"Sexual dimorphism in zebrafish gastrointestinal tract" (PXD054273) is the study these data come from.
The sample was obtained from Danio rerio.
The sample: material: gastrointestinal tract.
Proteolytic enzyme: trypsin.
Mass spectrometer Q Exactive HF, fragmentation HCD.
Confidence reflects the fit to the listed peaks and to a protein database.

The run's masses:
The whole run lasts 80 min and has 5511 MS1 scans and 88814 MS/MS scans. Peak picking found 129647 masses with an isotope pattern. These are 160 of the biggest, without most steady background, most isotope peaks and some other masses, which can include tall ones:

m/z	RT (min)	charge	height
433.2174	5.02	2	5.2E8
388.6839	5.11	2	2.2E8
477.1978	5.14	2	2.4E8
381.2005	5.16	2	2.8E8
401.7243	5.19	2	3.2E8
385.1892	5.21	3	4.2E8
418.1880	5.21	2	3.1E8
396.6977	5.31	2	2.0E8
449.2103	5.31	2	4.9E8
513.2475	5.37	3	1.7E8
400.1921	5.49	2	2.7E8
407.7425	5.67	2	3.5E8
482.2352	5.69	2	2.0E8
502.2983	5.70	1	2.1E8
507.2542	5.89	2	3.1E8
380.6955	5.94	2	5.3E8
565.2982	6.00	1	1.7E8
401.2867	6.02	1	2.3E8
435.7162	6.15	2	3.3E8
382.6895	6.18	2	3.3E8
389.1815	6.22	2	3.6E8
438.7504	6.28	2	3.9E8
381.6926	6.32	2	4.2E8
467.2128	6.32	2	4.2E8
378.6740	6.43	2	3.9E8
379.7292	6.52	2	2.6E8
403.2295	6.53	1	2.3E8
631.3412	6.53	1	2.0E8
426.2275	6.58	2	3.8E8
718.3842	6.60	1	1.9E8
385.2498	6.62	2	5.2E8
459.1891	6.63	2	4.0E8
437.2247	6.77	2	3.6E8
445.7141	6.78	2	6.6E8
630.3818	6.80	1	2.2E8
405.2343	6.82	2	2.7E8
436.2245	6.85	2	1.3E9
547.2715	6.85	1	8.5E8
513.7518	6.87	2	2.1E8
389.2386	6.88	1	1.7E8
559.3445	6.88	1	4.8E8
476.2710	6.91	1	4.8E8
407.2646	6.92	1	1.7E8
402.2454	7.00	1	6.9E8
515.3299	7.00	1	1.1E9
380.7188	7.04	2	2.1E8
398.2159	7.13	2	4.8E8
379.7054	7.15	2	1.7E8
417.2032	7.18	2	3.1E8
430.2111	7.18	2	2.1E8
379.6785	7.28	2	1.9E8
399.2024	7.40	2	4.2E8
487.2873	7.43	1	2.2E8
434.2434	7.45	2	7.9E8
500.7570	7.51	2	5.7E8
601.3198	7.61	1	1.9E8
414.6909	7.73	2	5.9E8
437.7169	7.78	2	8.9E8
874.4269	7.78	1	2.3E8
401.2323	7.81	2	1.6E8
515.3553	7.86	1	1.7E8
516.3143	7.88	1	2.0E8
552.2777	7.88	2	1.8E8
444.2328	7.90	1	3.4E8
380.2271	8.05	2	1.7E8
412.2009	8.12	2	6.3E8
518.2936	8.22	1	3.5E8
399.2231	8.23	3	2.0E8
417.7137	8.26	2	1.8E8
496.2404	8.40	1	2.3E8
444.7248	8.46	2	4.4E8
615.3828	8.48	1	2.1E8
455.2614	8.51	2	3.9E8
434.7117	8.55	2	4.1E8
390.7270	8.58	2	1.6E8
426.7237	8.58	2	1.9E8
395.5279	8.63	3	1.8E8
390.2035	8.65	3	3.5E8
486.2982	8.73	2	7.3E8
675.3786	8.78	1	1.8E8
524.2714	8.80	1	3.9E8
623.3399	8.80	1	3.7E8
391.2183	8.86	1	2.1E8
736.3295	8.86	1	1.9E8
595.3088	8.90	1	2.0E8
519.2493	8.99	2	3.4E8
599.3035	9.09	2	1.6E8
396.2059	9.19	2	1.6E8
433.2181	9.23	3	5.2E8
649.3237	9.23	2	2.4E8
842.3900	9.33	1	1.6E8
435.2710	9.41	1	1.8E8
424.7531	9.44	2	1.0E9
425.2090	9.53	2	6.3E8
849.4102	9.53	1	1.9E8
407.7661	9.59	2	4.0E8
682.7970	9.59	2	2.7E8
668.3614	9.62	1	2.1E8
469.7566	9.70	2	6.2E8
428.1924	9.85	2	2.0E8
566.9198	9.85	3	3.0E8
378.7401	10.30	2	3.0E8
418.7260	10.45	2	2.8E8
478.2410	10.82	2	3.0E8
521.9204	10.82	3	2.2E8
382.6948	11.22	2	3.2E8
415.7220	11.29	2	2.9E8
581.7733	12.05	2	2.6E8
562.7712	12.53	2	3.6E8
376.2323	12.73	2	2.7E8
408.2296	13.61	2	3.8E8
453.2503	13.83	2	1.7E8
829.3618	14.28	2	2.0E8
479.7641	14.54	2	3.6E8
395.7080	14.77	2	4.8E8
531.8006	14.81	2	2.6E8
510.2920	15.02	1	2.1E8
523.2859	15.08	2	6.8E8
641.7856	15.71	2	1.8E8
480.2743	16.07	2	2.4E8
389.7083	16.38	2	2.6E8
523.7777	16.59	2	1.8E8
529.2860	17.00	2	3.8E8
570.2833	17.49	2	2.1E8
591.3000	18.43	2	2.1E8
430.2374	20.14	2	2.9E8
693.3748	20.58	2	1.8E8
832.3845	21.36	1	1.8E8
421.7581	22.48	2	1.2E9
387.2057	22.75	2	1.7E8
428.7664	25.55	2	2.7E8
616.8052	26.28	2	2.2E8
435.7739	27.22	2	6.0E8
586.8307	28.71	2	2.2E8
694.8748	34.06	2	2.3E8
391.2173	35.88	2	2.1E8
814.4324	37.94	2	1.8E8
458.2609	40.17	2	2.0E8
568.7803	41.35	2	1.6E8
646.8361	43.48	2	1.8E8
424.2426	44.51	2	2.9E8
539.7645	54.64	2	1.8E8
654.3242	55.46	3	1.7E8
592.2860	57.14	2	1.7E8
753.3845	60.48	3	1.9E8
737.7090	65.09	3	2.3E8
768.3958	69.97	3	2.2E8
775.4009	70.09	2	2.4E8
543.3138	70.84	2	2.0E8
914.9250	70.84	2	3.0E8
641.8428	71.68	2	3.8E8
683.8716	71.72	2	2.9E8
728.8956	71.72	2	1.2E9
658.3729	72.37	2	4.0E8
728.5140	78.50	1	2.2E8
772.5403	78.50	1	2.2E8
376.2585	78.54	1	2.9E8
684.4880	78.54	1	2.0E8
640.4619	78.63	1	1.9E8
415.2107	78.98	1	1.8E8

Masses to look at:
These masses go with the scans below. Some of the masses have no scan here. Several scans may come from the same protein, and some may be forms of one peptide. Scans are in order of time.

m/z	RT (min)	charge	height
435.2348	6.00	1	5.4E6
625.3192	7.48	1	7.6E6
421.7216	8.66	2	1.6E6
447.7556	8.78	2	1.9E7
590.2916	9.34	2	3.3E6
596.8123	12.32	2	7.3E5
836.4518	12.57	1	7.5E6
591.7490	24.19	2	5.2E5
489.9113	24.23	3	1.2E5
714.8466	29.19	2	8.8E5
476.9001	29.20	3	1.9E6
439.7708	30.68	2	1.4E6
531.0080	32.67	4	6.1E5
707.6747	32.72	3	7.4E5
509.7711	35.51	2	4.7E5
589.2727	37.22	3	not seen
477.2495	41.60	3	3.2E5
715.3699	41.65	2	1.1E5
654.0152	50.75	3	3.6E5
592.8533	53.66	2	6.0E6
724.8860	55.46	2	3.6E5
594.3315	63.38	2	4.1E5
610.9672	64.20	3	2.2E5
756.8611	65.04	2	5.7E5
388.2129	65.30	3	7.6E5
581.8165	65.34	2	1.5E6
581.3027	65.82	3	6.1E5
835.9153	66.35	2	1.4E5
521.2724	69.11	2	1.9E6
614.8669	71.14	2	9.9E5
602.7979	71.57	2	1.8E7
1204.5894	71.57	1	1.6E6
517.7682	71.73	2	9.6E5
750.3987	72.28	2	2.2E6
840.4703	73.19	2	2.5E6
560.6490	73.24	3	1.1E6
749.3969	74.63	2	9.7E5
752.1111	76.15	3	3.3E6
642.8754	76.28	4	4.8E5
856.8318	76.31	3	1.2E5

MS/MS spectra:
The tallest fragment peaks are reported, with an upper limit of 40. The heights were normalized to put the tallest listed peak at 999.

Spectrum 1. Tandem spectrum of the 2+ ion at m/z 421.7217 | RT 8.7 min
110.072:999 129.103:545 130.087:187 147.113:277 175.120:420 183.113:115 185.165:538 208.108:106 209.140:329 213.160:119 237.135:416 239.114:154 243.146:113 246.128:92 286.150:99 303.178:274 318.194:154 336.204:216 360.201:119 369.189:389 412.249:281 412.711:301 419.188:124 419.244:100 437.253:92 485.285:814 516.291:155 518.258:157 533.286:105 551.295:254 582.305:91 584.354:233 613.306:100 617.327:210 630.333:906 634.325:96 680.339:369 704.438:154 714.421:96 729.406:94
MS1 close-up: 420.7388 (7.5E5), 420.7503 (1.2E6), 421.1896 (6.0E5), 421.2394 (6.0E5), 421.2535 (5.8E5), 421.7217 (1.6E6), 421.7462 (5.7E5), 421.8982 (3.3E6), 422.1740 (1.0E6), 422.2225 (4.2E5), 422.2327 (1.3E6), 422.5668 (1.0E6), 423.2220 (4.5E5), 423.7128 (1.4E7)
Match: QPVVEDR - 90%
Protein: a variant or close relative of Cytochrome P450 2K18 isoform X1 (cyp2k18, A0A8M2BB11)
Ion assignments:
- y1+, 175.120
- y3+, 419.188
- y4+, 518.258
- y5+, 617.327
- b2-H2O+, 208.108
- precursor-H2O++, 412.711

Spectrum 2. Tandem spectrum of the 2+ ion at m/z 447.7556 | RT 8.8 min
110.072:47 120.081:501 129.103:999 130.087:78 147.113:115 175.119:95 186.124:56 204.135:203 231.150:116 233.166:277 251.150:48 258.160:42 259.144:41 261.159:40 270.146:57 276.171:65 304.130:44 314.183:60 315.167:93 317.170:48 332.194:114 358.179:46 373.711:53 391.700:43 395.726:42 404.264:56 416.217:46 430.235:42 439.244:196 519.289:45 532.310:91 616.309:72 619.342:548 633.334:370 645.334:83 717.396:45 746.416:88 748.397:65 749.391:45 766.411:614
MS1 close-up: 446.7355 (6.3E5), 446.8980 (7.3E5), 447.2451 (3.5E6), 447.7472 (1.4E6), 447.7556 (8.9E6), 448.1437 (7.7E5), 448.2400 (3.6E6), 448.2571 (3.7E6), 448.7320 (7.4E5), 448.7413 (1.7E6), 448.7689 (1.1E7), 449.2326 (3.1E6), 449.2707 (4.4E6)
Match: KFSSLQGK - 99%
Protein: Glutathione peroxidase (gpx1b, A0A8M1N295)
Ion assignments:
- y1+, 147.113
- y2+, 204.135
- y3+, 332.194
- y5+, 532.310
- y6+, 619.342
- y7+, 766.411
- b2+, 276.171
- b7+, 748.397
- y1-H2O+, 129.103
- y1-NH3+, 130.087
- y2-H2O+, 186.124
- y3-H2O+, 314.183
- y3-NH3+, 315.167
- y7-NH3+, 749.391
- b2-H2O+, 258.160
- b2-NH3+, 259.144
- precursor-NH3++, 439.244
- SSLQ internal, 416.217
- immonium F, 120.081

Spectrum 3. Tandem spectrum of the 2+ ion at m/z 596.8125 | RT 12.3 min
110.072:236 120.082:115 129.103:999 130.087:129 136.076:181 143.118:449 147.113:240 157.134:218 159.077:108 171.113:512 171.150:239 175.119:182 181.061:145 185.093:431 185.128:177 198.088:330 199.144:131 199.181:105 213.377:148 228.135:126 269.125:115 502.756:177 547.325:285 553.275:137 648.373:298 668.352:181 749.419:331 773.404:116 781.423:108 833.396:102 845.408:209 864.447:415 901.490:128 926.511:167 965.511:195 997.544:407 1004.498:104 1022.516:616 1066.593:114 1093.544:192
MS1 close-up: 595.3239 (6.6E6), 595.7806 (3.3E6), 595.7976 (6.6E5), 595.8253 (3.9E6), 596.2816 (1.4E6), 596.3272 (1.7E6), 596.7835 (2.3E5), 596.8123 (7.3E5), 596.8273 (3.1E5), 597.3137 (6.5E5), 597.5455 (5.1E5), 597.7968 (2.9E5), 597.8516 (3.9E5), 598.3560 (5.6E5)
Match: VAGTDTTGTTLR - 99%
Protein: Cytochrome P450 2K18 isoform X1 (cyp2k18, A0A8M2BB11)
Ion assignments:
- y1+, 175.119
- y5+, 547.325
- y6+, 648.373
- y7+, 749.419
- y8+, 864.447
- y10+, 1022.516
- y11+, 1093.544
- b2+, 171.113
- b3+, 228.135
- y10-H2O+, 1004.498
- y10-H2O++, 502.756
- a2+, 143.118

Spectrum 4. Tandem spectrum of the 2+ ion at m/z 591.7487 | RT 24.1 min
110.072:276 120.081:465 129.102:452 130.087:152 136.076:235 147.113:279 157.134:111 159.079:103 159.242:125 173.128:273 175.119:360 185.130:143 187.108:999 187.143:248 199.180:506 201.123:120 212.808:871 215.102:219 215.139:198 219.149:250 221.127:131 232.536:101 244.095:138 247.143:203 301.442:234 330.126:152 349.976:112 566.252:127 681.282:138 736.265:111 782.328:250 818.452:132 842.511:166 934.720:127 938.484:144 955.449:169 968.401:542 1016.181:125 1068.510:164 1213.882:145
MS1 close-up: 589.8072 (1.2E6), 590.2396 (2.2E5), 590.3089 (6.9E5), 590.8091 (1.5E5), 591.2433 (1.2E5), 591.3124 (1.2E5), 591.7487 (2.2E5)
Match: DVDATDDEFR - 99%
Protein: 5'-3' exoribonuclease (xrn2, A0A0R4ISJ3)
Ion assignments:
- y1+, 175.119
- y4+, 566.252
- y5+, 681.282
- y6+, 782.328
- y8+, 968.401
- b2+, 215.102
- b3+, 330.126
- a2+, 187.108
- immonium F, 120.081

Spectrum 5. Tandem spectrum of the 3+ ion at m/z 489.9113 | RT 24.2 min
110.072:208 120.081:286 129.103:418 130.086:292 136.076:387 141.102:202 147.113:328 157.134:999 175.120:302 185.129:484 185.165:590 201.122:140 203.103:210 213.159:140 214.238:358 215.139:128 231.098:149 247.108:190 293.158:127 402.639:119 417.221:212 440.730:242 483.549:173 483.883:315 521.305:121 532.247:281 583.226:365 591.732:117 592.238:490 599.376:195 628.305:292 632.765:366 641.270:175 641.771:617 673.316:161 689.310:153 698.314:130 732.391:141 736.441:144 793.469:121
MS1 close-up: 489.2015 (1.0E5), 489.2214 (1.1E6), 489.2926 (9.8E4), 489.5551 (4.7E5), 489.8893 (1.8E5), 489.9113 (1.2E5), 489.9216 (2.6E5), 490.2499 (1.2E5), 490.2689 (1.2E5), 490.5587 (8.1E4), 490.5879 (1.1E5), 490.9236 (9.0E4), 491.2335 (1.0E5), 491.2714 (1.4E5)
Match: not identified

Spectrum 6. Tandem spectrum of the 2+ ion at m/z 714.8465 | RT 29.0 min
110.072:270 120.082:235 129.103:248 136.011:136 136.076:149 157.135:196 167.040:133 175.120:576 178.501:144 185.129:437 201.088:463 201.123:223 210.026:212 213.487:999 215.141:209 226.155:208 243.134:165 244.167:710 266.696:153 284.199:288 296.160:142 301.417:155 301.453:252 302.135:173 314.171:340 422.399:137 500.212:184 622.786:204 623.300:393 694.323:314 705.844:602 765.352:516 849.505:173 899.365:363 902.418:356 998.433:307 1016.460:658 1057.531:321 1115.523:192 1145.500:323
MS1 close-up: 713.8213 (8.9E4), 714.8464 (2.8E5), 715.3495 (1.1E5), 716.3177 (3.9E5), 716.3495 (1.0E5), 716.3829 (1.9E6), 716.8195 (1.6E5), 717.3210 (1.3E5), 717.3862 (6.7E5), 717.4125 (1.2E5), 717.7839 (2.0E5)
Match: EALVNHAEAFGDR - 99%
Protein: Cytochrome P450 2K18 isoform X1 (cyp2k18, A0A8M2BB11)
Ion assignments:
- y1+, 175.120
- y6+, 694.323
- y7+, 765.352
- y8+, 902.418
- y9+, 1016.460
- y10+, 1115.523
- b2+, 201.088
- b3+, 314.171
- y9-H2O+, 998.433
- y9-NH3++, 500.212
- b3-H2O+, 296.160
- precursor-H2O++, 705.844
- AL-CO internal, 157.135
- AL internal, 185.129
- ALV internal, 284.199
- immonium H, 110.072
- immonium F, 120.082

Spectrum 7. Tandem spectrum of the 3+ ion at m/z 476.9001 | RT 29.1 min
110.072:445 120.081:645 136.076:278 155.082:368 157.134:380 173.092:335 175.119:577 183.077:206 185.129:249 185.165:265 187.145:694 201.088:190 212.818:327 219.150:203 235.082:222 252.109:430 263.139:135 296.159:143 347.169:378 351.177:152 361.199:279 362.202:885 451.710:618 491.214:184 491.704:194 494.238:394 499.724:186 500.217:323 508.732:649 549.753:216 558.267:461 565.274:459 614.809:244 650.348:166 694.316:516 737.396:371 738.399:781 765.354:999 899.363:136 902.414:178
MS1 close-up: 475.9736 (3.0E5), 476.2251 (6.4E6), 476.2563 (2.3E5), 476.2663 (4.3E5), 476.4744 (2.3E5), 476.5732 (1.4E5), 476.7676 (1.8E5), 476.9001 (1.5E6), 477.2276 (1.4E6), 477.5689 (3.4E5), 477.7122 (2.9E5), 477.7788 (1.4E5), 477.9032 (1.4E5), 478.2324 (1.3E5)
Same neutral mass as scan 6, in a different charge state and at about the same time. The peaks in common include scan 6's b2+, y1+, y6+, y7+ and y8+.
Match: EALVNHAEAFGDR - 99%
Protein: Cytochrome P450 2K18 isoform X1 (cyp2k18, A0A8M2BB11)
Ion assignments:
- y1+, 175.119
- y3+, 347.169
- y4+, 494.238
- y5+, 565.274
- y6+, 694.316
- y7+, 765.354
- y8+, 902.414
- y8++, 451.710
- y9++, 508.732
- y10++, 558.267
- y11++, 614.809
- b2+, 201.088
- y9-H2O++, 499.724
- y9-NH3++, 500.217
- y10-NH3++, 549.753
- b2-H2O+, 183.077
- b3-H2O+, 296.159
- a2+, 173.092
- AL-CO internal, 157.134
- AL internal, 185.129
- NH internal, 252.109
- VNH internal, 351.177
- immonium H, 110.072
- immonium F, 120.081

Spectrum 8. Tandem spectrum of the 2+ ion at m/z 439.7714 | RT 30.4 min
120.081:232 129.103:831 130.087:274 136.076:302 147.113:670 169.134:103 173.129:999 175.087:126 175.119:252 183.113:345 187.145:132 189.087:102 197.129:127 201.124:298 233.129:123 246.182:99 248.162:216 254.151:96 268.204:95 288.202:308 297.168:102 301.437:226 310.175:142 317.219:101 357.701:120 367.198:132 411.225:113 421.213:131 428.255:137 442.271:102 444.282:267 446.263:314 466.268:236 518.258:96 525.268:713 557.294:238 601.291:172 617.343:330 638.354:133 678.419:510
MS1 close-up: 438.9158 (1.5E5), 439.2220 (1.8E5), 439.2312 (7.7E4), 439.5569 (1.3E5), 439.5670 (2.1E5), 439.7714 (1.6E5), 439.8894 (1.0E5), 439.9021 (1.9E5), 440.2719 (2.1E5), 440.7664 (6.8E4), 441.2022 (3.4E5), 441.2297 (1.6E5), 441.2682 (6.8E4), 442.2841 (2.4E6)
Match: TVVLVGYK - 99%
Protein: Cytochrome P450 2K18 isoform X1 (cyp2k18, A0A8M2BB11)
Ion assignments:
- y1+, 147.113
- y2+, 310.175
- y3+, 367.198
- y4+, 466.268
- y6+, 678.419
- b2+, 201.124
- y1-H2O+, 129.103
- y1-NH3+, 130.087
- b2-H2O+, 183.113
- a2+, 173.129
- immonium Y, 136.076

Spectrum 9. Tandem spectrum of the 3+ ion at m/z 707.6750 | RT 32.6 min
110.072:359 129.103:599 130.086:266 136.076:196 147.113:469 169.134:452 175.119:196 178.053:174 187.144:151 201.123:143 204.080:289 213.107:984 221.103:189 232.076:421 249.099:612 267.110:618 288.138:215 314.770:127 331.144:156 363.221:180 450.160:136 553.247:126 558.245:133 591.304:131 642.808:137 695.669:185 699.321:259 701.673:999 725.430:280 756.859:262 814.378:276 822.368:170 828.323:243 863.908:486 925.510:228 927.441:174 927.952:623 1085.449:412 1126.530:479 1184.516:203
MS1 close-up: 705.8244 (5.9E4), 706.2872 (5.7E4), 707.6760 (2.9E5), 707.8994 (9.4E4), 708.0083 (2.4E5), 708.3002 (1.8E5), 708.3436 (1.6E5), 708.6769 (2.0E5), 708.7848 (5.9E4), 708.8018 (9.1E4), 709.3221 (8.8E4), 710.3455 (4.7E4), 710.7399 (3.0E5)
Match: EHKVDLDDDEAEHQLSLK - 90%
Protein: Nucleophosmin (npm1b, A0A8M2BKD3)
Ion assignments:
- y1+, 147.113
- y6+, 725.430
- y6++, 363.221
- y8+, 925.510
- y11++, 642.808
- y13++, 756.859
- y14++, 814.378
- y15++, 863.908
- y16++, 927.952
- b2+, 267.110
- y1-H2O+, 129.103
- y1-NH3+, 130.086
- b2-H2O+, 249.099
- precursor-H2O+++, 701.673
- LS internal, 201.123
- immonium H, 110.072

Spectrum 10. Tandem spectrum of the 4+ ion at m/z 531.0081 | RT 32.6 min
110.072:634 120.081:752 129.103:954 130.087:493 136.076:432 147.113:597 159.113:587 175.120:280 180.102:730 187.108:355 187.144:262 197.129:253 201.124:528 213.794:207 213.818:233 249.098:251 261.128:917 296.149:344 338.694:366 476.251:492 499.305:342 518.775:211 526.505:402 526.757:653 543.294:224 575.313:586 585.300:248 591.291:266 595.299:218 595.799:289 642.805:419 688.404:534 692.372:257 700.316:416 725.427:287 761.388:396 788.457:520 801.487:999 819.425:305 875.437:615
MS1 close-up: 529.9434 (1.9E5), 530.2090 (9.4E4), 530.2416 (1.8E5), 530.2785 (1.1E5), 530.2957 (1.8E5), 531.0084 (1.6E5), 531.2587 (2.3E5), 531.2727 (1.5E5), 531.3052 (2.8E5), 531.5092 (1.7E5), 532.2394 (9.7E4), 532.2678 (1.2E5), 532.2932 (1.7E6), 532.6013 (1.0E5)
Same neutral mass as scan 9, in a different charge state and at about the same time. Recurring here: that scan's y1+, y6+ and y11++.
Match: EHKVDLDDDEAEHQLSLK - 90%
Protein: Nucleophosmin (npm1b, A0A8M2BKD3)
Ion assignments:
- y1+, 147.113
- y6+, 725.427
- y10++, 585.300
- y11++, 642.805
- y12++, 700.316
- y1-H2O+, 129.103
- y1-NH3+, 130.087
- y9-H2O++, 518.775
- b2-H2O+, 249.098
- b5-H2O+, 591.291
- b5-H2O++, 296.149
- precursor-H2O++++, 526.505
- precursor-NH3++++, 526.757
- immonium H, 110.072

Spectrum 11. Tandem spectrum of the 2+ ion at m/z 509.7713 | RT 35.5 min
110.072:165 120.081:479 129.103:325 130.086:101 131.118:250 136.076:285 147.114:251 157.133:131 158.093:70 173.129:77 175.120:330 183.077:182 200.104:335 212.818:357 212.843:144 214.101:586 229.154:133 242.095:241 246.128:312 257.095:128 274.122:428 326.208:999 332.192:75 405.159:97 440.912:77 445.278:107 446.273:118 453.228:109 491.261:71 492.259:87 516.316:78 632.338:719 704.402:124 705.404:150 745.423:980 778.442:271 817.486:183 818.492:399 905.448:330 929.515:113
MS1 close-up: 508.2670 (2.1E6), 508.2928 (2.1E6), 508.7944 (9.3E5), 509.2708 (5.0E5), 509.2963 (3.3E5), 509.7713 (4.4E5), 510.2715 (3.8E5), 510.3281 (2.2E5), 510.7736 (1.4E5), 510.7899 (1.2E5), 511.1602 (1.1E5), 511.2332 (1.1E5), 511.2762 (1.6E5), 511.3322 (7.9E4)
Match: IC[+57.0215]LGESLAR - 75% / LC[+57.0215]IGESLAR - 20%
Mass alone cannot separate the I and L versions.
Protein: Cytochrome P450 2K18 isoform X1 (cyp2k18, A0A8M2BB11)
Ion assignments under the best match:
- y1+, 175.120
- y4+, 446.273
- y6+, 632.338
- y7+, 745.423
- y8+, 905.448
- y8++, 453.228
- b2+, 274.122
- y1-NH3+, 158.093
- a2+, 246.128

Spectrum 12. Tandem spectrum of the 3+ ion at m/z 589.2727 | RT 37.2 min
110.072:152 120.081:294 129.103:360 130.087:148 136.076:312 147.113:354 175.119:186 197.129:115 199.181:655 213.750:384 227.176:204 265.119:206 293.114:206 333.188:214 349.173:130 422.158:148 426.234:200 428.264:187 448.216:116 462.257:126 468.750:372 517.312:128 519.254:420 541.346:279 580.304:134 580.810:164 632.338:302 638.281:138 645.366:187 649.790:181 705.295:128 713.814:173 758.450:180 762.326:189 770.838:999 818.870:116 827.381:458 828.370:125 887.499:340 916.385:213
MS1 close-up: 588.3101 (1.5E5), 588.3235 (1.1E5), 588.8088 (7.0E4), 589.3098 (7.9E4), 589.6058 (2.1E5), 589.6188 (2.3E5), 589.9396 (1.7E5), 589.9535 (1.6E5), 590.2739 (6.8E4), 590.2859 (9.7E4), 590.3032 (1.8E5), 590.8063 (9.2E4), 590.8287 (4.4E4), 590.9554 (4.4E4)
Match: unidentified

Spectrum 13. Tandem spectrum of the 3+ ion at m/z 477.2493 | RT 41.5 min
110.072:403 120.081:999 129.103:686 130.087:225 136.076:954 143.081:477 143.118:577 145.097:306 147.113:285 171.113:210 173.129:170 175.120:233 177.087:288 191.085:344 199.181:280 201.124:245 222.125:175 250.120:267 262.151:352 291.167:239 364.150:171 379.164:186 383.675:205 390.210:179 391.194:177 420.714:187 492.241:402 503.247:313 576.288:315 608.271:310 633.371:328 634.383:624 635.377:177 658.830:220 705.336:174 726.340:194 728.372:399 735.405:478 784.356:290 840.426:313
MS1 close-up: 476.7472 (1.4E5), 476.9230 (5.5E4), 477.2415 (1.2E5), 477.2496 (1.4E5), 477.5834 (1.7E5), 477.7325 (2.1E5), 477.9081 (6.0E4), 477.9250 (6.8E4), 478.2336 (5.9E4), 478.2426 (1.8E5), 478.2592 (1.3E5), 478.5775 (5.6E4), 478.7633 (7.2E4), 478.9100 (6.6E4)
Match: ISEFIHSLPDSGK - 99%
Protein: 2-oxo-4-hydroxy-4-carboxy-5-ureidoimidazoline decarboxylase (urad, A1L259)
Ion assignments:
- y1+, 147.113
- y3+, 291.167
- y5+, 503.247
- y8+, 840.426
- y8++, 420.714
- y12++, 658.830
- b2+, 201.124
- y1-H2O+, 129.103
- y1-NH3+, 130.087
- a2+, 173.129
- SEF internal, 364.150
- immonium H, 110.072
- immonium F, 120.081

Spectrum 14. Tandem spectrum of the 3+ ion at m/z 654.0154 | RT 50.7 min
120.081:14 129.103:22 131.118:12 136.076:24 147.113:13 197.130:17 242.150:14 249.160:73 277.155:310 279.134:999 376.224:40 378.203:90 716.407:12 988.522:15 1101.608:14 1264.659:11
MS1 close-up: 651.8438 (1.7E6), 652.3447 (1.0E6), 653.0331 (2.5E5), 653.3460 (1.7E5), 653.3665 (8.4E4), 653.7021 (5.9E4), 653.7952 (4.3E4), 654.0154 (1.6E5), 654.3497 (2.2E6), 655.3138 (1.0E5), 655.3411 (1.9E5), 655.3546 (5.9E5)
Match: LQSGGGPVYISGQHFVSVK - 90%
Protein: Nucleophosmin (npm1b, A0A8M2BKD3)
Ion assignments:
- y1+, 147.113
- y6+, 716.407
- y9+, 988.522
- y10+, 1101.608
- y11+, 1264.659
- b2+, 242.150
- y1-H2O+, 129.103
- immonium F, 120.081
- immonium Y, 136.076

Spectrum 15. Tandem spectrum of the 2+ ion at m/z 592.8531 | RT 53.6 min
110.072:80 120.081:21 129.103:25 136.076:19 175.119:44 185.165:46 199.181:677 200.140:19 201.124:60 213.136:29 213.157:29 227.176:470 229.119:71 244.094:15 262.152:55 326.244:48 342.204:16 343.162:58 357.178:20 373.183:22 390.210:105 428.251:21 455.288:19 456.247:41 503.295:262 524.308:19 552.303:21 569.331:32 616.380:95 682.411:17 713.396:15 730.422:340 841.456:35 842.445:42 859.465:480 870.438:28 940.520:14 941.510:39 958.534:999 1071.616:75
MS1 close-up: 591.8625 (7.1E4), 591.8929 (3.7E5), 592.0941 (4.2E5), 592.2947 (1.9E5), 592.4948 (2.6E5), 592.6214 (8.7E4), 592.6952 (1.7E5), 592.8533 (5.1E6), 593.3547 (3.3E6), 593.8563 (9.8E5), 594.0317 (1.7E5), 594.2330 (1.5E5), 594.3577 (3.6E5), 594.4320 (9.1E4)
Match: IIVENIIQSR - 99%
Protein: a variant or close relative of Cytochrome P450 2K18 isoform X1 (cyp2k18, A0A8M2BB11)
Ion assignments:
- y1+, 175.119
- y2+, 262.152
- y3+, 390.210
- y4+, 503.295
- y5+, 616.380
- y6+, 730.422
- y7+, 859.465
- y8+, 958.534
- y9+, 1071.616
- b2+, 227.176
- b3+, 326.244
- b4+, 455.288
- b5+, 569.331
- b6+, 682.411
- y3-NH3+, 373.183
- y6-NH3+, 713.396
- y7-H2O+, 841.456
- y7-NH3+, 842.445
- y8-H2O+, 940.520
- y8-NH3+, 941.510
- b5-NH3+, 552.303
- a2+, 199.181
- VE-CO internal, 201.124
- VE internal, 229.119
- EN internal, 244.094
- IVE internal, 342.204
- VEN internal, 343.162
- ENI internal, 357.178
- IVEN internal, 456.247

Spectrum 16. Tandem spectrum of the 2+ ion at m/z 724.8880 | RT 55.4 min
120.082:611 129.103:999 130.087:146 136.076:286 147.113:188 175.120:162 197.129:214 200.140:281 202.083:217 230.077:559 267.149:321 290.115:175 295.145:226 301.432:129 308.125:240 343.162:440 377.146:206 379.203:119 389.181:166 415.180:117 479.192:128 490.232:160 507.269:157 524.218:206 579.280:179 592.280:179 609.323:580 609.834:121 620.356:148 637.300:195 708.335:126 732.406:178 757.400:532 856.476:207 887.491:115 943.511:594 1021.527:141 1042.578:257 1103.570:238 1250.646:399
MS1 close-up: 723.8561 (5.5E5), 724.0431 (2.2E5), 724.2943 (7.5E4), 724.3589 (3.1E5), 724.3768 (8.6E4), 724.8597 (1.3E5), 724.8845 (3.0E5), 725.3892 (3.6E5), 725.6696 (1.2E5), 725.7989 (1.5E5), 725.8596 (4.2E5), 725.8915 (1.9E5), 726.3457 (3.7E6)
Match: YGSVVSVHLFGQR - 99%
Protein: Cyp2j25 protein (cyp2p6, Q803J0)
Ion assignments:
- y1+, 175.120
- y4+, 507.269
- y5+, 620.356
- y6+, 757.400
- y6++, 379.203
- y7+, 856.476
- y8+, 943.511
- y9+, 1042.578
- b3+, 308.125
- y4-NH3+, 490.232
- b3-H2O+, 290.115
- b4-H2O+, 389.181
- immonium F, 120.082
- immonium Y, 136.076

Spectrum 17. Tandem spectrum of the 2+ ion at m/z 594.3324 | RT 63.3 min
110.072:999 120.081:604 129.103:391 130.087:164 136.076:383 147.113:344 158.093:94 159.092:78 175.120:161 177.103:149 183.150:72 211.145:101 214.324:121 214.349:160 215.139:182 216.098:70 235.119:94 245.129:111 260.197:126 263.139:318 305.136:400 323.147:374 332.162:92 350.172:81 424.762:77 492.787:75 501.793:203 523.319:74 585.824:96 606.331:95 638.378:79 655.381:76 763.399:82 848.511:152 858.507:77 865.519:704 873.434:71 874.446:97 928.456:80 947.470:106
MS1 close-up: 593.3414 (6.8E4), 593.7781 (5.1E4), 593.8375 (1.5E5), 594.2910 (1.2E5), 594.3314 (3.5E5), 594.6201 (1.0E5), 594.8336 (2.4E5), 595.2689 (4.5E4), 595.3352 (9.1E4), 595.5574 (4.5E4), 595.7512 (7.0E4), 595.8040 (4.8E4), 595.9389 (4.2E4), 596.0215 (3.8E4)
Match: NAHPLFTFLK - 99%
Protein: Glutathione peroxidase (gpx1b, A0A8M1N295)
Ion assignments:
- y1+, 147.113
- y2+, 260.197
- y5+, 655.381
- y7+, 865.519
- y8++, 501.793
- b3+, 323.147
- y1-H2O+, 129.103
- y1-NH3+, 130.087
- y8-H2O++, 492.787
- b3-H2O+, 305.136
- a2+, 158.093
- precursor-NH3++, 585.824
- PL-CO internal, 183.150
- PL internal, 211.145
- HP internal, 235.119
- PLFTF internal, 606.331
- immonium H, 110.072
- immonium F, 120.081

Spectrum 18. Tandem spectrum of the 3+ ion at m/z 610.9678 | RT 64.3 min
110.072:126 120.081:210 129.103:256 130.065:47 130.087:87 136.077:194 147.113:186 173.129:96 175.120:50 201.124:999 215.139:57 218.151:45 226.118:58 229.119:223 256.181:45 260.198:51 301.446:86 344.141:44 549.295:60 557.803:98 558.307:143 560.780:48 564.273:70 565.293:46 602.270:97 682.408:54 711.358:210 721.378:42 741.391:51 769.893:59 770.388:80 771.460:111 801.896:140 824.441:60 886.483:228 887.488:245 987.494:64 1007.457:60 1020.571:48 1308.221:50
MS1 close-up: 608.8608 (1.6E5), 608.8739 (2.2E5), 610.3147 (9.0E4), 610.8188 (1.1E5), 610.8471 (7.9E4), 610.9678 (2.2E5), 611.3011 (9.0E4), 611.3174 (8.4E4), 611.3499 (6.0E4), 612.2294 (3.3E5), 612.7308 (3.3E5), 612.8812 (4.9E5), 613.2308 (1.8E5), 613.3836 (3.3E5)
Match: DLSRPQM[+15.9949]YLFGC[+57.0215]SLK - 99%
Protein: Nucleophosmin (npm1b, A0A8M2BKD3)
Ion assignments:
- y1+, 147.113
- y2+, 260.198
- y5+, 564.273
- y6+, 711.358
- y7+, 824.441
- y8+, 987.494
- y13++, 801.896
- b2+, 229.119
- b8+, 1007.457
- b9++, 560.780
- y1-H2O+, 129.103
- y1-NH3+, 130.087
- y13-CH4SO++, 769.893
- a2+, 201.124
- PQ internal, 226.118
- immonium F, 120.081
- immonium Y, 136.077

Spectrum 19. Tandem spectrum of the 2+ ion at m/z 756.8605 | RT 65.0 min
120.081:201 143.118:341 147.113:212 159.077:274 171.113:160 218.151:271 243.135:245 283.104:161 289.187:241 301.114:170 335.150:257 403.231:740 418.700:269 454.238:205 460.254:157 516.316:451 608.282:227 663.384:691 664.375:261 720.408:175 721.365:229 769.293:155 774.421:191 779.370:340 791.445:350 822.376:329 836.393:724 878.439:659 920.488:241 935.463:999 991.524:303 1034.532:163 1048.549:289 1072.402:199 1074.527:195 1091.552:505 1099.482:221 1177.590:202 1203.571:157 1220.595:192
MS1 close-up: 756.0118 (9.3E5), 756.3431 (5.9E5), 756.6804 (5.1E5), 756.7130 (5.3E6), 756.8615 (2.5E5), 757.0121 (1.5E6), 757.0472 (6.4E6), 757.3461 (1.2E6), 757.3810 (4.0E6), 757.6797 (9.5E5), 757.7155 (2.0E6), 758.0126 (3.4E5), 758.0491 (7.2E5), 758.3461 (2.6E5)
Match: EALVNYAEQFGDR with an M+1 precursor - 40%
Protein: a variant or close relative of Cytochrome P450 2K18 isoform X1 (cyp2k18, A0A8M2BB11), if the peptide is right
Ion assignments:
- y7+, 822.376
- y9+, 1099.482
- immonium F, 120.081

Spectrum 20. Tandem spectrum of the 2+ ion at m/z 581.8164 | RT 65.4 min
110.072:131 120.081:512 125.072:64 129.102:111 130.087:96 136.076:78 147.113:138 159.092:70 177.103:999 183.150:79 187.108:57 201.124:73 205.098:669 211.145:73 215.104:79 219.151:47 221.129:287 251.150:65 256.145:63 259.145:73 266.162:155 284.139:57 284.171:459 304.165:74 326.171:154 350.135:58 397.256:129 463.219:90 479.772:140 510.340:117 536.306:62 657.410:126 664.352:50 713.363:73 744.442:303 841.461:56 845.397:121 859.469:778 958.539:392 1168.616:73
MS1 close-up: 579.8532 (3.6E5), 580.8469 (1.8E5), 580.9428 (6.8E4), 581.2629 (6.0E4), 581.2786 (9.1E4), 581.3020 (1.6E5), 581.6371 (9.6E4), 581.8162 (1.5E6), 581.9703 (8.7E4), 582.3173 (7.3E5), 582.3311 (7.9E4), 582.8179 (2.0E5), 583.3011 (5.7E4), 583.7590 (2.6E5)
Match: GFVDSFLIHK - 99%
Protein: Cytochrome P450 2K18 isoform X1 (cyp2k18, A0A8M2BB11)
Ion assignments:
- y1+, 147.113
- y2+, 284.171
- y3+, 397.256
- y4+, 510.340
- y5+, 657.410
- y6+, 744.442
- y7+, 859.469
- y8+, 958.539
- y8++, 479.772
- b2+, 205.098
- b3+, 304.165
- y1-H2O+, 129.102
- y1-NH3+, 130.087
- y2-H2O+, 266.162
- y7-H2O+, 841.461
- a2+, 177.103
- VD-CO internal, 187.108
- VD internal, 215.104
- IH internal, 251.150
- DSF internal, 350.135
- DSFL internal, 463.219
- immonium H, 110.072
- immonium F, 120.081

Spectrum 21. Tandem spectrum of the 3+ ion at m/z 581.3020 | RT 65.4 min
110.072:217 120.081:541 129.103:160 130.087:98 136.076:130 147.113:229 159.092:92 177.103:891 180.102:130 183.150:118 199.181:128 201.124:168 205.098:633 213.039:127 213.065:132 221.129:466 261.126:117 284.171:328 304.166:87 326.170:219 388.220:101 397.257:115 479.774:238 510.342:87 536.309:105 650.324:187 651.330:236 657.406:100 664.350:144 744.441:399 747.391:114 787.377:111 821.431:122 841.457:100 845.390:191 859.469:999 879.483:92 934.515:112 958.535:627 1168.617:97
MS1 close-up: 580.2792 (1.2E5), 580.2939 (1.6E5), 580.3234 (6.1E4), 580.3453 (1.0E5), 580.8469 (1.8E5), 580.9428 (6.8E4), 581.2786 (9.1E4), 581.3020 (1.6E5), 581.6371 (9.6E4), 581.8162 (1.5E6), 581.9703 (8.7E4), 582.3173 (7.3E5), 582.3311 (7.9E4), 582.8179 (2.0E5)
Compared with scan 20, this peptide measures about 579.27 Da heavier. Shared peaks include scan 20's y2+, y3+, y4+, y5+, y6+, y7+, y8+ and y8++.
Match: PNDPRGFVDSFLIHK - 90%
Protein: Cytochrome P450 2K18 isoform X1 (cyp2k18, A0A8M2BB11)
Ion assignments:
- y1+, 147.113
- y2+, 284.171
- y3+, 397.257
- y4+, 510.342
- y5+, 657.406
- y6+, 744.441
- y7+, 859.469
- y8+, 958.535
- y8++, 479.774
- y1-H2O+, 129.103
- y1-NH3+, 130.087
- y7-H2O+, 841.457
- GF-CO internal, 177.103
- GF internal, 205.098
- GFV internal, 304.166
- immonium H, 110.072
- immonium F, 120.081

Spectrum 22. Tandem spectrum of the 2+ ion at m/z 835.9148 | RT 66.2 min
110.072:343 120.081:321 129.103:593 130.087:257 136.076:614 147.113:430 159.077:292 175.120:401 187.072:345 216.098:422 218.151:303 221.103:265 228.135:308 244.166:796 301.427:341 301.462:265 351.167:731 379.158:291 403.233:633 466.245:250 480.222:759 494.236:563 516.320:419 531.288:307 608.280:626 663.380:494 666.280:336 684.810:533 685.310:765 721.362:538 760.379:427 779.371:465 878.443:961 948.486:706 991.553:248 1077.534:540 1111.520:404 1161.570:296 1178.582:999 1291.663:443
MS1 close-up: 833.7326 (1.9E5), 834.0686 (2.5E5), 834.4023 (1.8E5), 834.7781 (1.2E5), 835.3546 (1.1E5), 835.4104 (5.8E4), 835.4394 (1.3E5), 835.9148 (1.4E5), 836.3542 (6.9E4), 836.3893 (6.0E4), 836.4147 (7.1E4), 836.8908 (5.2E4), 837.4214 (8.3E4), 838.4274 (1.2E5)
Match: TGGYLTENGFVNLER with an M+1 precursor - 99%
Protein: 5'-3' exoribonuclease (xrn2, A0A0R4ISJ3)
Ion assignments:
- y1+, 175.120
- y4+, 531.288
- y8+, 948.486
- y9+, 1077.534
- y10+, 1178.582
- y11+, 1291.663
- b2+, 159.077
- b3+, 216.098
- b4+, 379.158
- a4+, 351.167
- immonium F, 120.081
- immonium Y, 136.076

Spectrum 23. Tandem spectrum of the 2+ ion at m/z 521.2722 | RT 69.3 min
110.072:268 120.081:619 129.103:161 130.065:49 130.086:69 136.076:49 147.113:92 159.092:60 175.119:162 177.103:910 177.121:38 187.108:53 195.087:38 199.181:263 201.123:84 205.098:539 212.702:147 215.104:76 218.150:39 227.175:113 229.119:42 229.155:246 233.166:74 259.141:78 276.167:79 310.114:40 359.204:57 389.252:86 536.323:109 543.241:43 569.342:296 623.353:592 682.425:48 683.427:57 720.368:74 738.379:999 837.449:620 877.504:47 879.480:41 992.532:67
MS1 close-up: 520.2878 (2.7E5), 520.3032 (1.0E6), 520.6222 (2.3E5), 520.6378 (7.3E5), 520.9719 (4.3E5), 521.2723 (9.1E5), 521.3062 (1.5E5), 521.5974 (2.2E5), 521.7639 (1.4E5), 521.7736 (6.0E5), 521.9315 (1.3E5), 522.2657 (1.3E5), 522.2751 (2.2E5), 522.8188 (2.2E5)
Match: GFVDSFLTR - 99%
Protein: a variant or close relative of Cytochrome P450 2K18 isoform X1 (cyp2k18, A0A8M2BB11)
Ion assignments:
- y1+, 175.119
- y2+, 276.167
- y3+, 389.252
- y4+, 536.323
- y5+, 623.353
- y6+, 738.379
- y7+, 837.449
- b2+, 205.098
- y2-NH3+, 259.141
- y6-H2O+, 720.368
- a2+, 177.103
- VD-CO internal, 187.108
- VD internal, 215.104
- immonium F, 120.081

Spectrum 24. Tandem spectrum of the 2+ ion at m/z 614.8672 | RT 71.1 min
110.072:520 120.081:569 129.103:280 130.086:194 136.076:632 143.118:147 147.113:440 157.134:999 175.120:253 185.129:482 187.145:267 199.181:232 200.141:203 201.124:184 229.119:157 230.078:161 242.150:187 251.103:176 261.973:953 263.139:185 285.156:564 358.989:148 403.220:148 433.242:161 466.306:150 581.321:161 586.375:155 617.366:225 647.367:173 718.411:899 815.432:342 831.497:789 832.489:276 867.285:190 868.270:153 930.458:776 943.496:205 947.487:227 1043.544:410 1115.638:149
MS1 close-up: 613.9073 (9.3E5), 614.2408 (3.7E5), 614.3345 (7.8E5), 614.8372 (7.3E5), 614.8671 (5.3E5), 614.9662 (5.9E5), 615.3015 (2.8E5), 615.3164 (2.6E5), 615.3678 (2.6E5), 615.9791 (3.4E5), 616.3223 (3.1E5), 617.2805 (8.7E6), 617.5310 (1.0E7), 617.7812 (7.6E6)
Match: LGNLLTLDLTR - 99%
Protein: Cytochrome P450 2K18 isoform X1 (cyp2k18, A0A8M2BB11)
Ion assignments:
- y1+, 175.120
- y5+, 617.366
- y6+, 718.411
- y7+, 831.497
- y10+, 1115.638
- b3+, 285.156
- a2+, 143.118

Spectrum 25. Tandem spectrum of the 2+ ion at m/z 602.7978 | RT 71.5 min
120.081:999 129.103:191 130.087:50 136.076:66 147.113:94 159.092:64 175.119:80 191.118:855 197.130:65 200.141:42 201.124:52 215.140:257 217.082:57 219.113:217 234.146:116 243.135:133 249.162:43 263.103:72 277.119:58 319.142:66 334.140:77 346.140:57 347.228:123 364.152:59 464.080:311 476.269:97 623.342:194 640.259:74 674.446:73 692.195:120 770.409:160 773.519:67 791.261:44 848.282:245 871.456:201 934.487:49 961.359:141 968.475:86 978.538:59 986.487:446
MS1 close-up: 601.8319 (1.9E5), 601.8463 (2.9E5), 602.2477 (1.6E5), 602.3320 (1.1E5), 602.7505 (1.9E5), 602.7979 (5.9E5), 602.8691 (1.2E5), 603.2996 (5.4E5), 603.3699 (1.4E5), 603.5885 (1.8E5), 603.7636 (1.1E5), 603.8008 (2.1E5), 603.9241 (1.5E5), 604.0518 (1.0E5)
Match: AFDTFFELSK - 99%
Protein: Cytochrome P450 2K18 isoform X1 (cyp2k18, A0A8M2BB11)
Ion assignments:
- y1+, 147.113
- y2+, 234.146
- y3+, 347.228
- y4+, 476.269
- y5+, 623.342
- y6+, 770.409
- y7+, 871.456
- y8+, 986.487
- b2+, 219.113
- b3+, 334.140
- y1-H2O+, 129.103
- y1-NH3+, 130.087
- y8-H2O+, 968.475
- a2+, 191.118
- LS internal, 201.124
- EL-CO internal, 215.140
- DT internal, 217.082
- EL internal, 243.135
- FD internal, 263.103
- FE internal, 277.119
- FDT-H2O internal, 346.140
- FDT internal, 364.152
- immonium F, 120.081

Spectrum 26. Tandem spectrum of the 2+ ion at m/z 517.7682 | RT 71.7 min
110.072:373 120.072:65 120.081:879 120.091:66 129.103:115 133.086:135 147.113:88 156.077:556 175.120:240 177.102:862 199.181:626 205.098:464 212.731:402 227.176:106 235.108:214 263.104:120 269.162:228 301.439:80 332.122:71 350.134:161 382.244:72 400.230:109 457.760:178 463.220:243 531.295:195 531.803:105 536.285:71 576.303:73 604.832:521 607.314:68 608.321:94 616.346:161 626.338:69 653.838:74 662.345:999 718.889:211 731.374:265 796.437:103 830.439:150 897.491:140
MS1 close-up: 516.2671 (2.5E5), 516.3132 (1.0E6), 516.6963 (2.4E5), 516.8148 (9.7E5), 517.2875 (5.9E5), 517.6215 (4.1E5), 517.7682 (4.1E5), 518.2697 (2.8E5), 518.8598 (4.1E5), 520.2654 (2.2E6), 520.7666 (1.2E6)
Against scan 20, this peptide measures about 128.10 Da lighter. Recurring here: scan 20's b2+. Shifted by that mass: that scan's y2+ to 156.077 (y1+ here), y3+ to 269.162 (y2+ here), y4+ to 382.244 (y3+ here), y6+ to 616.346 (y5+ here), y7+ to 731.374 (y6+ here).
Match: GFVDSFLIH - 99%
Protein: Cytochrome P450 2K18 isoform X1 (cyp2k18, A0A8M2BB11)
Ion assignments:
- y1+, 156.077
- y2+, 269.162
- y3+, 382.244
- y5+, 616.346
- y6+, 731.374
- y7+, 830.439
- b2+, 205.098
- a2+, 177.102
- LI-CO internal, 199.181
- LI internal, 227.176
- SF internal, 235.108
- DSF-H2O internal, 332.122
- DSF internal, 350.134
- DSFL internal, 463.220
- immonium H, 110.072
- immonium F, 120.081

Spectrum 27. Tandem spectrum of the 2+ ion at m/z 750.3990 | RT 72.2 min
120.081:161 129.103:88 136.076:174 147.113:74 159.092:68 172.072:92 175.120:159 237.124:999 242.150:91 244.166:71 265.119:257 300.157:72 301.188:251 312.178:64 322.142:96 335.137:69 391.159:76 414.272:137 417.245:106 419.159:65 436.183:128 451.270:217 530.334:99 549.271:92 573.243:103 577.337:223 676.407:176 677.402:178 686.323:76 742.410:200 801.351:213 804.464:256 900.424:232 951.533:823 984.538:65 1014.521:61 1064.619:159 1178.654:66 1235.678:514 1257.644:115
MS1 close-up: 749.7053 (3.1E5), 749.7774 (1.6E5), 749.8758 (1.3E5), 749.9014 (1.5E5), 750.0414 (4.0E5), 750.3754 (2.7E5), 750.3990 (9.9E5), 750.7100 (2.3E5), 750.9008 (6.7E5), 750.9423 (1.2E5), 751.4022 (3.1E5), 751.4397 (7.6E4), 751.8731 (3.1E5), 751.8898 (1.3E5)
Match: TYGNIFQVYLGPK - 99%
Protein: Cytochrome P450 2K18 isoform X1 (cyp2k18, A0A8M2BB11)
Ion assignments:
- y1+, 147.113
- y2+, 244.166
- y3+, 301.188
- y4+, 414.272
- y5+, 577.337
- y6+, 676.407
- y7+, 804.464
- y8+, 951.533
- y9+, 1064.619
- y10+, 1178.654
- y11+, 1235.678
- b2+, 265.119
- b3+, 322.142
- b4+, 436.183
- b5+, 549.271
- y1-H2O+, 129.103
- b4-NH3+, 419.159
- a2+, 237.124
- GN internal, 172.072
- YGN internal, 335.137
- immonium F, 120.081
- immonium Y, 136.076

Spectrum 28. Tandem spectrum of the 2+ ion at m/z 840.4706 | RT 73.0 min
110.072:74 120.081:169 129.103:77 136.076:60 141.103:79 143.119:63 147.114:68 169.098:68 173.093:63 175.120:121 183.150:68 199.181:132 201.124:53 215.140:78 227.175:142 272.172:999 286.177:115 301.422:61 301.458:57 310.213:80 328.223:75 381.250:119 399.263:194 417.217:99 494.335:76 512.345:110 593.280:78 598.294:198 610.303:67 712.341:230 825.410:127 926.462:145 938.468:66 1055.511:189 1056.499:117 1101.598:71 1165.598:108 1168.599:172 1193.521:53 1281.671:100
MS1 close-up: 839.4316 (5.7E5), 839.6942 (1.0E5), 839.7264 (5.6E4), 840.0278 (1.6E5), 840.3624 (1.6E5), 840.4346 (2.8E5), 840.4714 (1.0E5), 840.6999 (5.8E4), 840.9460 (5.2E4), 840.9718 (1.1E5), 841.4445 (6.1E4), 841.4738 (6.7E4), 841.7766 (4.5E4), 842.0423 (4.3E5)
Match: LITALLETLNPNDPR - 99%
Protein: Cytochrome P450 2K18 isoform X1 (cyp2k18, A0A8M2BB11)
Ion assignments:
- y1+, 175.120
- y2+, 272.172
- y5+, 598.294
- y6+, 712.341
- y8+, 926.462
- y9+, 1055.511
- y10+, 1168.599
- y11+, 1281.671
- b2+, 227.175
- b3+, 328.223
- b4+, 399.263
- b5+, 512.345
- b3-H2O+, 310.213
- b4-H2O+, 381.250
- b5-H2O+, 494.335
- a2+, 199.181
- TA internal, 173.093
- IT internal, 215.140
- ITA internal, 286.177

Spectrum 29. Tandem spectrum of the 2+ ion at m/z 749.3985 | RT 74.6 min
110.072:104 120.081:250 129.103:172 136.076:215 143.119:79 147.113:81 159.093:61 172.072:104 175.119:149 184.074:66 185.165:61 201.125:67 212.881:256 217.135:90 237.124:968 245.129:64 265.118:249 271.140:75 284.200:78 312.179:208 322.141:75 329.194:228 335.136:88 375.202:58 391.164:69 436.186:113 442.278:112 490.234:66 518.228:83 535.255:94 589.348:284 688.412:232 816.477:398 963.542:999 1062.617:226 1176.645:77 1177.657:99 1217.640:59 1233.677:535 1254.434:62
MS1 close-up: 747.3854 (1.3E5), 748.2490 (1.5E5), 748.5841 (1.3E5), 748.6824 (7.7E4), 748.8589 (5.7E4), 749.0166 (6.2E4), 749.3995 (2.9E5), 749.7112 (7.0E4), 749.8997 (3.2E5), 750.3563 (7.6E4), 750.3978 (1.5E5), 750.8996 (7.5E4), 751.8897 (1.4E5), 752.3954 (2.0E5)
Match: TYGNVFQVFLGPR - 99%
Protein: a variant or close relative of Cytochrome P450 2K18 isoform X1 (cyp2k18, A0A8M2BB11)
Ion assignments:
- y1+, 175.119
- y3+, 329.194
- y4+, 442.278
- y5+, 589.348
- y6+, 688.412
- y7+, 816.477
- y8+, 963.542
- y9+, 1062.617
- y10+, 1176.645
- y11+, 1233.677
- b2+, 265.118
- b3+, 322.141
- b4+, 436.186
- b5+, 535.255
- b5-NH3+, 518.228
- a2+, 237.124
- GN internal, 172.072
- GNV internal, 271.140
- YGN internal, 335.136
- VFQ internal, 375.202
- immonium F, 120.081
- immonium Y, 136.076
- y10+ isotope, 1177.657

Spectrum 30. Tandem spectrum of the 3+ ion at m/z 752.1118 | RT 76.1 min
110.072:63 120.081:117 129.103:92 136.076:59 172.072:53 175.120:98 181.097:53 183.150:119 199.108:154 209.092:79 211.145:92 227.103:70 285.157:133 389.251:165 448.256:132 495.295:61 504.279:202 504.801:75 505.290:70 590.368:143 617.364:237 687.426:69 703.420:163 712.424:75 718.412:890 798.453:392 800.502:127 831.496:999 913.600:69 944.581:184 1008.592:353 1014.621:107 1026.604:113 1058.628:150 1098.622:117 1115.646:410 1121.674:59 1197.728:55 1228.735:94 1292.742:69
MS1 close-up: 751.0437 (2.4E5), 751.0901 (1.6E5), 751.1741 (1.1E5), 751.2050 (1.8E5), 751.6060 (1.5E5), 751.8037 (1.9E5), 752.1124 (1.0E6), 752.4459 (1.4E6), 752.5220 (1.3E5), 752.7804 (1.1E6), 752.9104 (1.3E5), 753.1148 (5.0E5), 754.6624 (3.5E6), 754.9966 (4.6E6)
Against scan 24, this peptide measures about 1025.59 Da heavier. Recurring here: scan 24's y1+, y5+, y6+, y7+ and y10+.
Match: EPPGPKPLPLLGNLLTLDLTR - 99%
Protein: Cytochrome P450 2K18 isoform X1 (cyp2k18, A0A8M2BB11)
Ion assignments:
- y1+, 175.120
- y3+, 389.251
- y4+, 504.279
- y5+, 617.364
- y6+, 718.412
- y7+, 831.496
- y8+, 944.581
- y9+, 1058.628
- y10+, 1115.646
- y11+, 1228.735
- y19++, 1014.621
- b2+, 227.103
- b10+, 1026.604
- b14++, 712.424
- y10-NH3+, 1098.622
- b2-H2O+, 209.092
- b8-H2O+, 798.453
- b9-H2O++, 448.256
- b10-H2O+, 1008.592
- b10-H2O++, 504.801
- b10-NH3++, 505.290
- b11-H2O+, 1121.674
- b13-H2O+, 1292.742
- b14-H2O++, 703.420
- a2+, 199.108
- GN internal, 172.072
- PL-CO internal, 183.150
- PL internal, 211.145
- LGN internal, 285.157
- PLLGN internal, 495.295
- PGPKPL internal, 590.368

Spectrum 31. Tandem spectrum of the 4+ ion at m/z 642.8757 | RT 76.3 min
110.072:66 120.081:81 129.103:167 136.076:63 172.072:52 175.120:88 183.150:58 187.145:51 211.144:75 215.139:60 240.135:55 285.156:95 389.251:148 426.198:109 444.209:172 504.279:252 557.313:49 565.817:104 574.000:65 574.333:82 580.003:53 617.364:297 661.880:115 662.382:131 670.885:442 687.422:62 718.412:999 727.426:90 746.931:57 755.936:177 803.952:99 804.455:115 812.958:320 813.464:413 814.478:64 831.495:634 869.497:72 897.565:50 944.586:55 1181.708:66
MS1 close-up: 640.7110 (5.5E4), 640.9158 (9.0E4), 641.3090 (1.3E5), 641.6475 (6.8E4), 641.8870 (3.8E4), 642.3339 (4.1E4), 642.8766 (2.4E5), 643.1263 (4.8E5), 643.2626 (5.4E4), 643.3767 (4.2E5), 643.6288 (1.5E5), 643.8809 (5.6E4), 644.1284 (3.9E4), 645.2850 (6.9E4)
Against scan 30, this peptide measures about 314.16 Da heavier. The peaks in common include that scan's y1+, y3+, y4+, y5+, y6+, y7+ and y8+. Moved by the same mass, divided by the ion's charge: scan 30's b14++ to 869.497 (b17++ here).
Match: EGKEPPGPKPLPLLGNLLTLDLTR - 99%
Protein: Cytochrome P450 2K18 isoform X1 (cyp2k18, A0A8M2BB11)
Ion assignments:
- y1+, 175.120
- y3+, 389.251
- y4+, 504.279
- y5+, 617.364
- y6+, 718.412
- y7+, 831.495
- y8+, 944.586
- b4+, 444.209
- b11++, 565.817
- b13++, 670.885
- b14++, 727.426
- b15++, 755.936
- b16++, 812.958
- b17++, 869.497
- b17+++, 580.003
- b4-H2O+, 426.198
- b13-H2O++, 661.880
- b15-H2O++, 746.931
- b16-H2O++, 803.952
- GN internal, 172.072
- PL-CO internal, 183.150
- LT-CO internal, 187.145
- PL internal, 211.144
- LT internal, 215.139
- LGN internal, 285.156
- PPGPKP internal, 574.333
- b13-H2O++ isotope, 662.382
- b16-H2O++ isotope, 804.455
- b16++ isotope, 813.464

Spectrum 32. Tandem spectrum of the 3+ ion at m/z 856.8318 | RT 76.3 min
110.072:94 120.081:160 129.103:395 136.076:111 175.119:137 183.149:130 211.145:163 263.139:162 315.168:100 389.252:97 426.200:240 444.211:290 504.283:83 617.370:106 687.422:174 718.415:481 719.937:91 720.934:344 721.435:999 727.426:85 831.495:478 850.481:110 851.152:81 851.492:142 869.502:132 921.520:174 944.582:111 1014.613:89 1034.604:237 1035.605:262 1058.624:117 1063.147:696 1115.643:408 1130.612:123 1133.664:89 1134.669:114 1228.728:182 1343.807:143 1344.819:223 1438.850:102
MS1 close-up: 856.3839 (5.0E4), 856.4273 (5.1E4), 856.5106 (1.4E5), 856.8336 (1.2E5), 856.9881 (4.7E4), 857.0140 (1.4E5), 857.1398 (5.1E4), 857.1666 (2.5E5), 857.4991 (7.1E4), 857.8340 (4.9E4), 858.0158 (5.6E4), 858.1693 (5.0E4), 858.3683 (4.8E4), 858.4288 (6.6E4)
The same neutral mass as scan 31, at another charge and at about the same time. The peaks in common include scan 31's b17++, y1+, y3+, y4+, y5+, y6+, y7+ and y8+.
Match: EGKEPPGPKPLPLLGNLLTLDLTR - 99%
Protein: Cytochrome P450 2K18 isoform X1 (cyp2k18, A0A8M2BB11)
Ion assignments:
- y1+, 175.119
- y3+, 389.252
- y4+, 504.283
- y5+, 617.370
- y6+, 718.415
- y7+, 831.495
- y8+, 944.582
- y9+, 1058.624
- y10+, 1115.643
- y11+, 1228.728
- y13++, 719.937
- y19++, 1014.613
- y20++, 1063.147
- b3+, 315.168
- b4+, 444.211
- b11+, 1130.612
- b14++, 727.426
- b17++, 869.502
- b4-H2O+, 426.200
- precursor-NH3+++, 851.152
- PL-CO internal, 183.149
- PL internal, 211.145
- precursor-NH3+++ isotope, 851.492

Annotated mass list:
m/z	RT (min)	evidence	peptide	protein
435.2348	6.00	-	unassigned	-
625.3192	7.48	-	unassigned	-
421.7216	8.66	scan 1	QPVVEDR	a variant or close relative of cyp2k18
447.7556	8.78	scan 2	KFSSLQGK	gpx1b
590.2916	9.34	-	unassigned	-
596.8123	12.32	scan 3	VAGTDTTGTTLR	cyp2k18
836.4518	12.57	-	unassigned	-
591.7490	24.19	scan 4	DVDATDDEFR	xrn2
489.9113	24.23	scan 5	unassigned	-
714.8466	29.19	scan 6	EALVNHAEAFGDR	cyp2k18
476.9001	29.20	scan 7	EALVNHAEAFGDR	cyp2k18
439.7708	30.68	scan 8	TVVLVGYK	cyp2k18
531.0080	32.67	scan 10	EHKVDLDDDEAEHQLSLK	npm1b
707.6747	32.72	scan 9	EHKVDLDDDEAEHQLSLK	npm1b
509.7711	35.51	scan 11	IC[+57.0215]LGESLAR (I or L uncertain)	cyp2k18
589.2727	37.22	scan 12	unassigned	-
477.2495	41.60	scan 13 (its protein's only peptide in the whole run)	ISEFIHSLPDSGK	urad (rests on one peptide)
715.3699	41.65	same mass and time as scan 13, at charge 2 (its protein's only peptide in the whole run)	ISEFIHSLPDSGK	urad (rests on one peptide)
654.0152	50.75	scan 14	LQSGGGPVYISGQHFVSVK	npm1b
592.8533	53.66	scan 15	IIVENIIQSR	a variant or close relative of cyp2k18
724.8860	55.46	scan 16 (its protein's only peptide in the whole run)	YGSVVSVHLFGQR	cyp2p6 (rests on one peptide)
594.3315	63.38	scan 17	NAHPLFTFLK	gpx1b
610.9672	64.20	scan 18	DLSRPQM[+15.9949]YLFGC[+57.0215]SLK	npm1b
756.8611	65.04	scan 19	EALVNYAEQFGDR with an M+1 precursor (only a guess)	a variant or close relative of cyp2k18, if the peptide is right
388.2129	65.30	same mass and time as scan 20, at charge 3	GFVDSFLIHK	cyp2k18
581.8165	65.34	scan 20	GFVDSFLIHK	cyp2k18
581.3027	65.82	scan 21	PNDPRGFVDSFLIHK	cyp2k18
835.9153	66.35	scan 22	TGGYLTENGFVNLER with an M+1 precursor	xrn2
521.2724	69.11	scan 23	GFVDSFLTR	a variant or close relative of cyp2k18
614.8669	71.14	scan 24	LGNLLTLDLTR	cyp2k18
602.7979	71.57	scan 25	AFDTFFELSK	cyp2k18
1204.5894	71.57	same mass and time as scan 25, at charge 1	AFDTFFELSK	cyp2k18
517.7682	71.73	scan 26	GFVDSFLIH	cyp2k18
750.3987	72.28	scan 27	TYGNIFQVYLGPK	cyp2k18
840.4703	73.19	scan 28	LITALLETLNPNDPR	cyp2k18
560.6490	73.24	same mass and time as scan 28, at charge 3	LITALLETLNPNDPR	cyp2k18
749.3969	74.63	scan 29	TYGNVFQVFLGPR	a variant or close relative of cyp2k18
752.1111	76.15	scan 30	EPPGPKPLPLLGNLLTLDLTR	cyp2k18
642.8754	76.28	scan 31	EGKEPPGPKPLPLLGNLLTLDLTR	cyp2k18
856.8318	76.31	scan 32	EGKEPPGPKPLPLLGNLLTLDLTR	cyp2k18

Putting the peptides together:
- Scans 1, 3, 6, 7, 8, 11, 15, 20, 21, 23, 24, 25, 26, 27, 28, 29, 30, 31 and 32: 17 peptides of Cytochrome P450 2K18 isoform X1 (cyp2k18, A0A8M2BB11) or of its close relatives. Scan 19 may belong here too.
- Scans 2 and 17: 2 peptides of Glutathione peroxidase (gpx1b, A0A8M1N295). These scans cover residues 21-28 and 111-120 of its 190 residues.
- Scans 4 and 22: 2 peptides of 5'-3' exoribonuclease (xrn2, A0A0R4ISJ3). These scans cover residues 374-388 and 534-543 of its 952 residues.
- Scans 9, 10, 14 and 18: 3 peptides of Nucleophosmin (npm1b, A0A8M2BKD3). These scans cover residues 7-21, 26-43 and 100-118 of its 299 residues.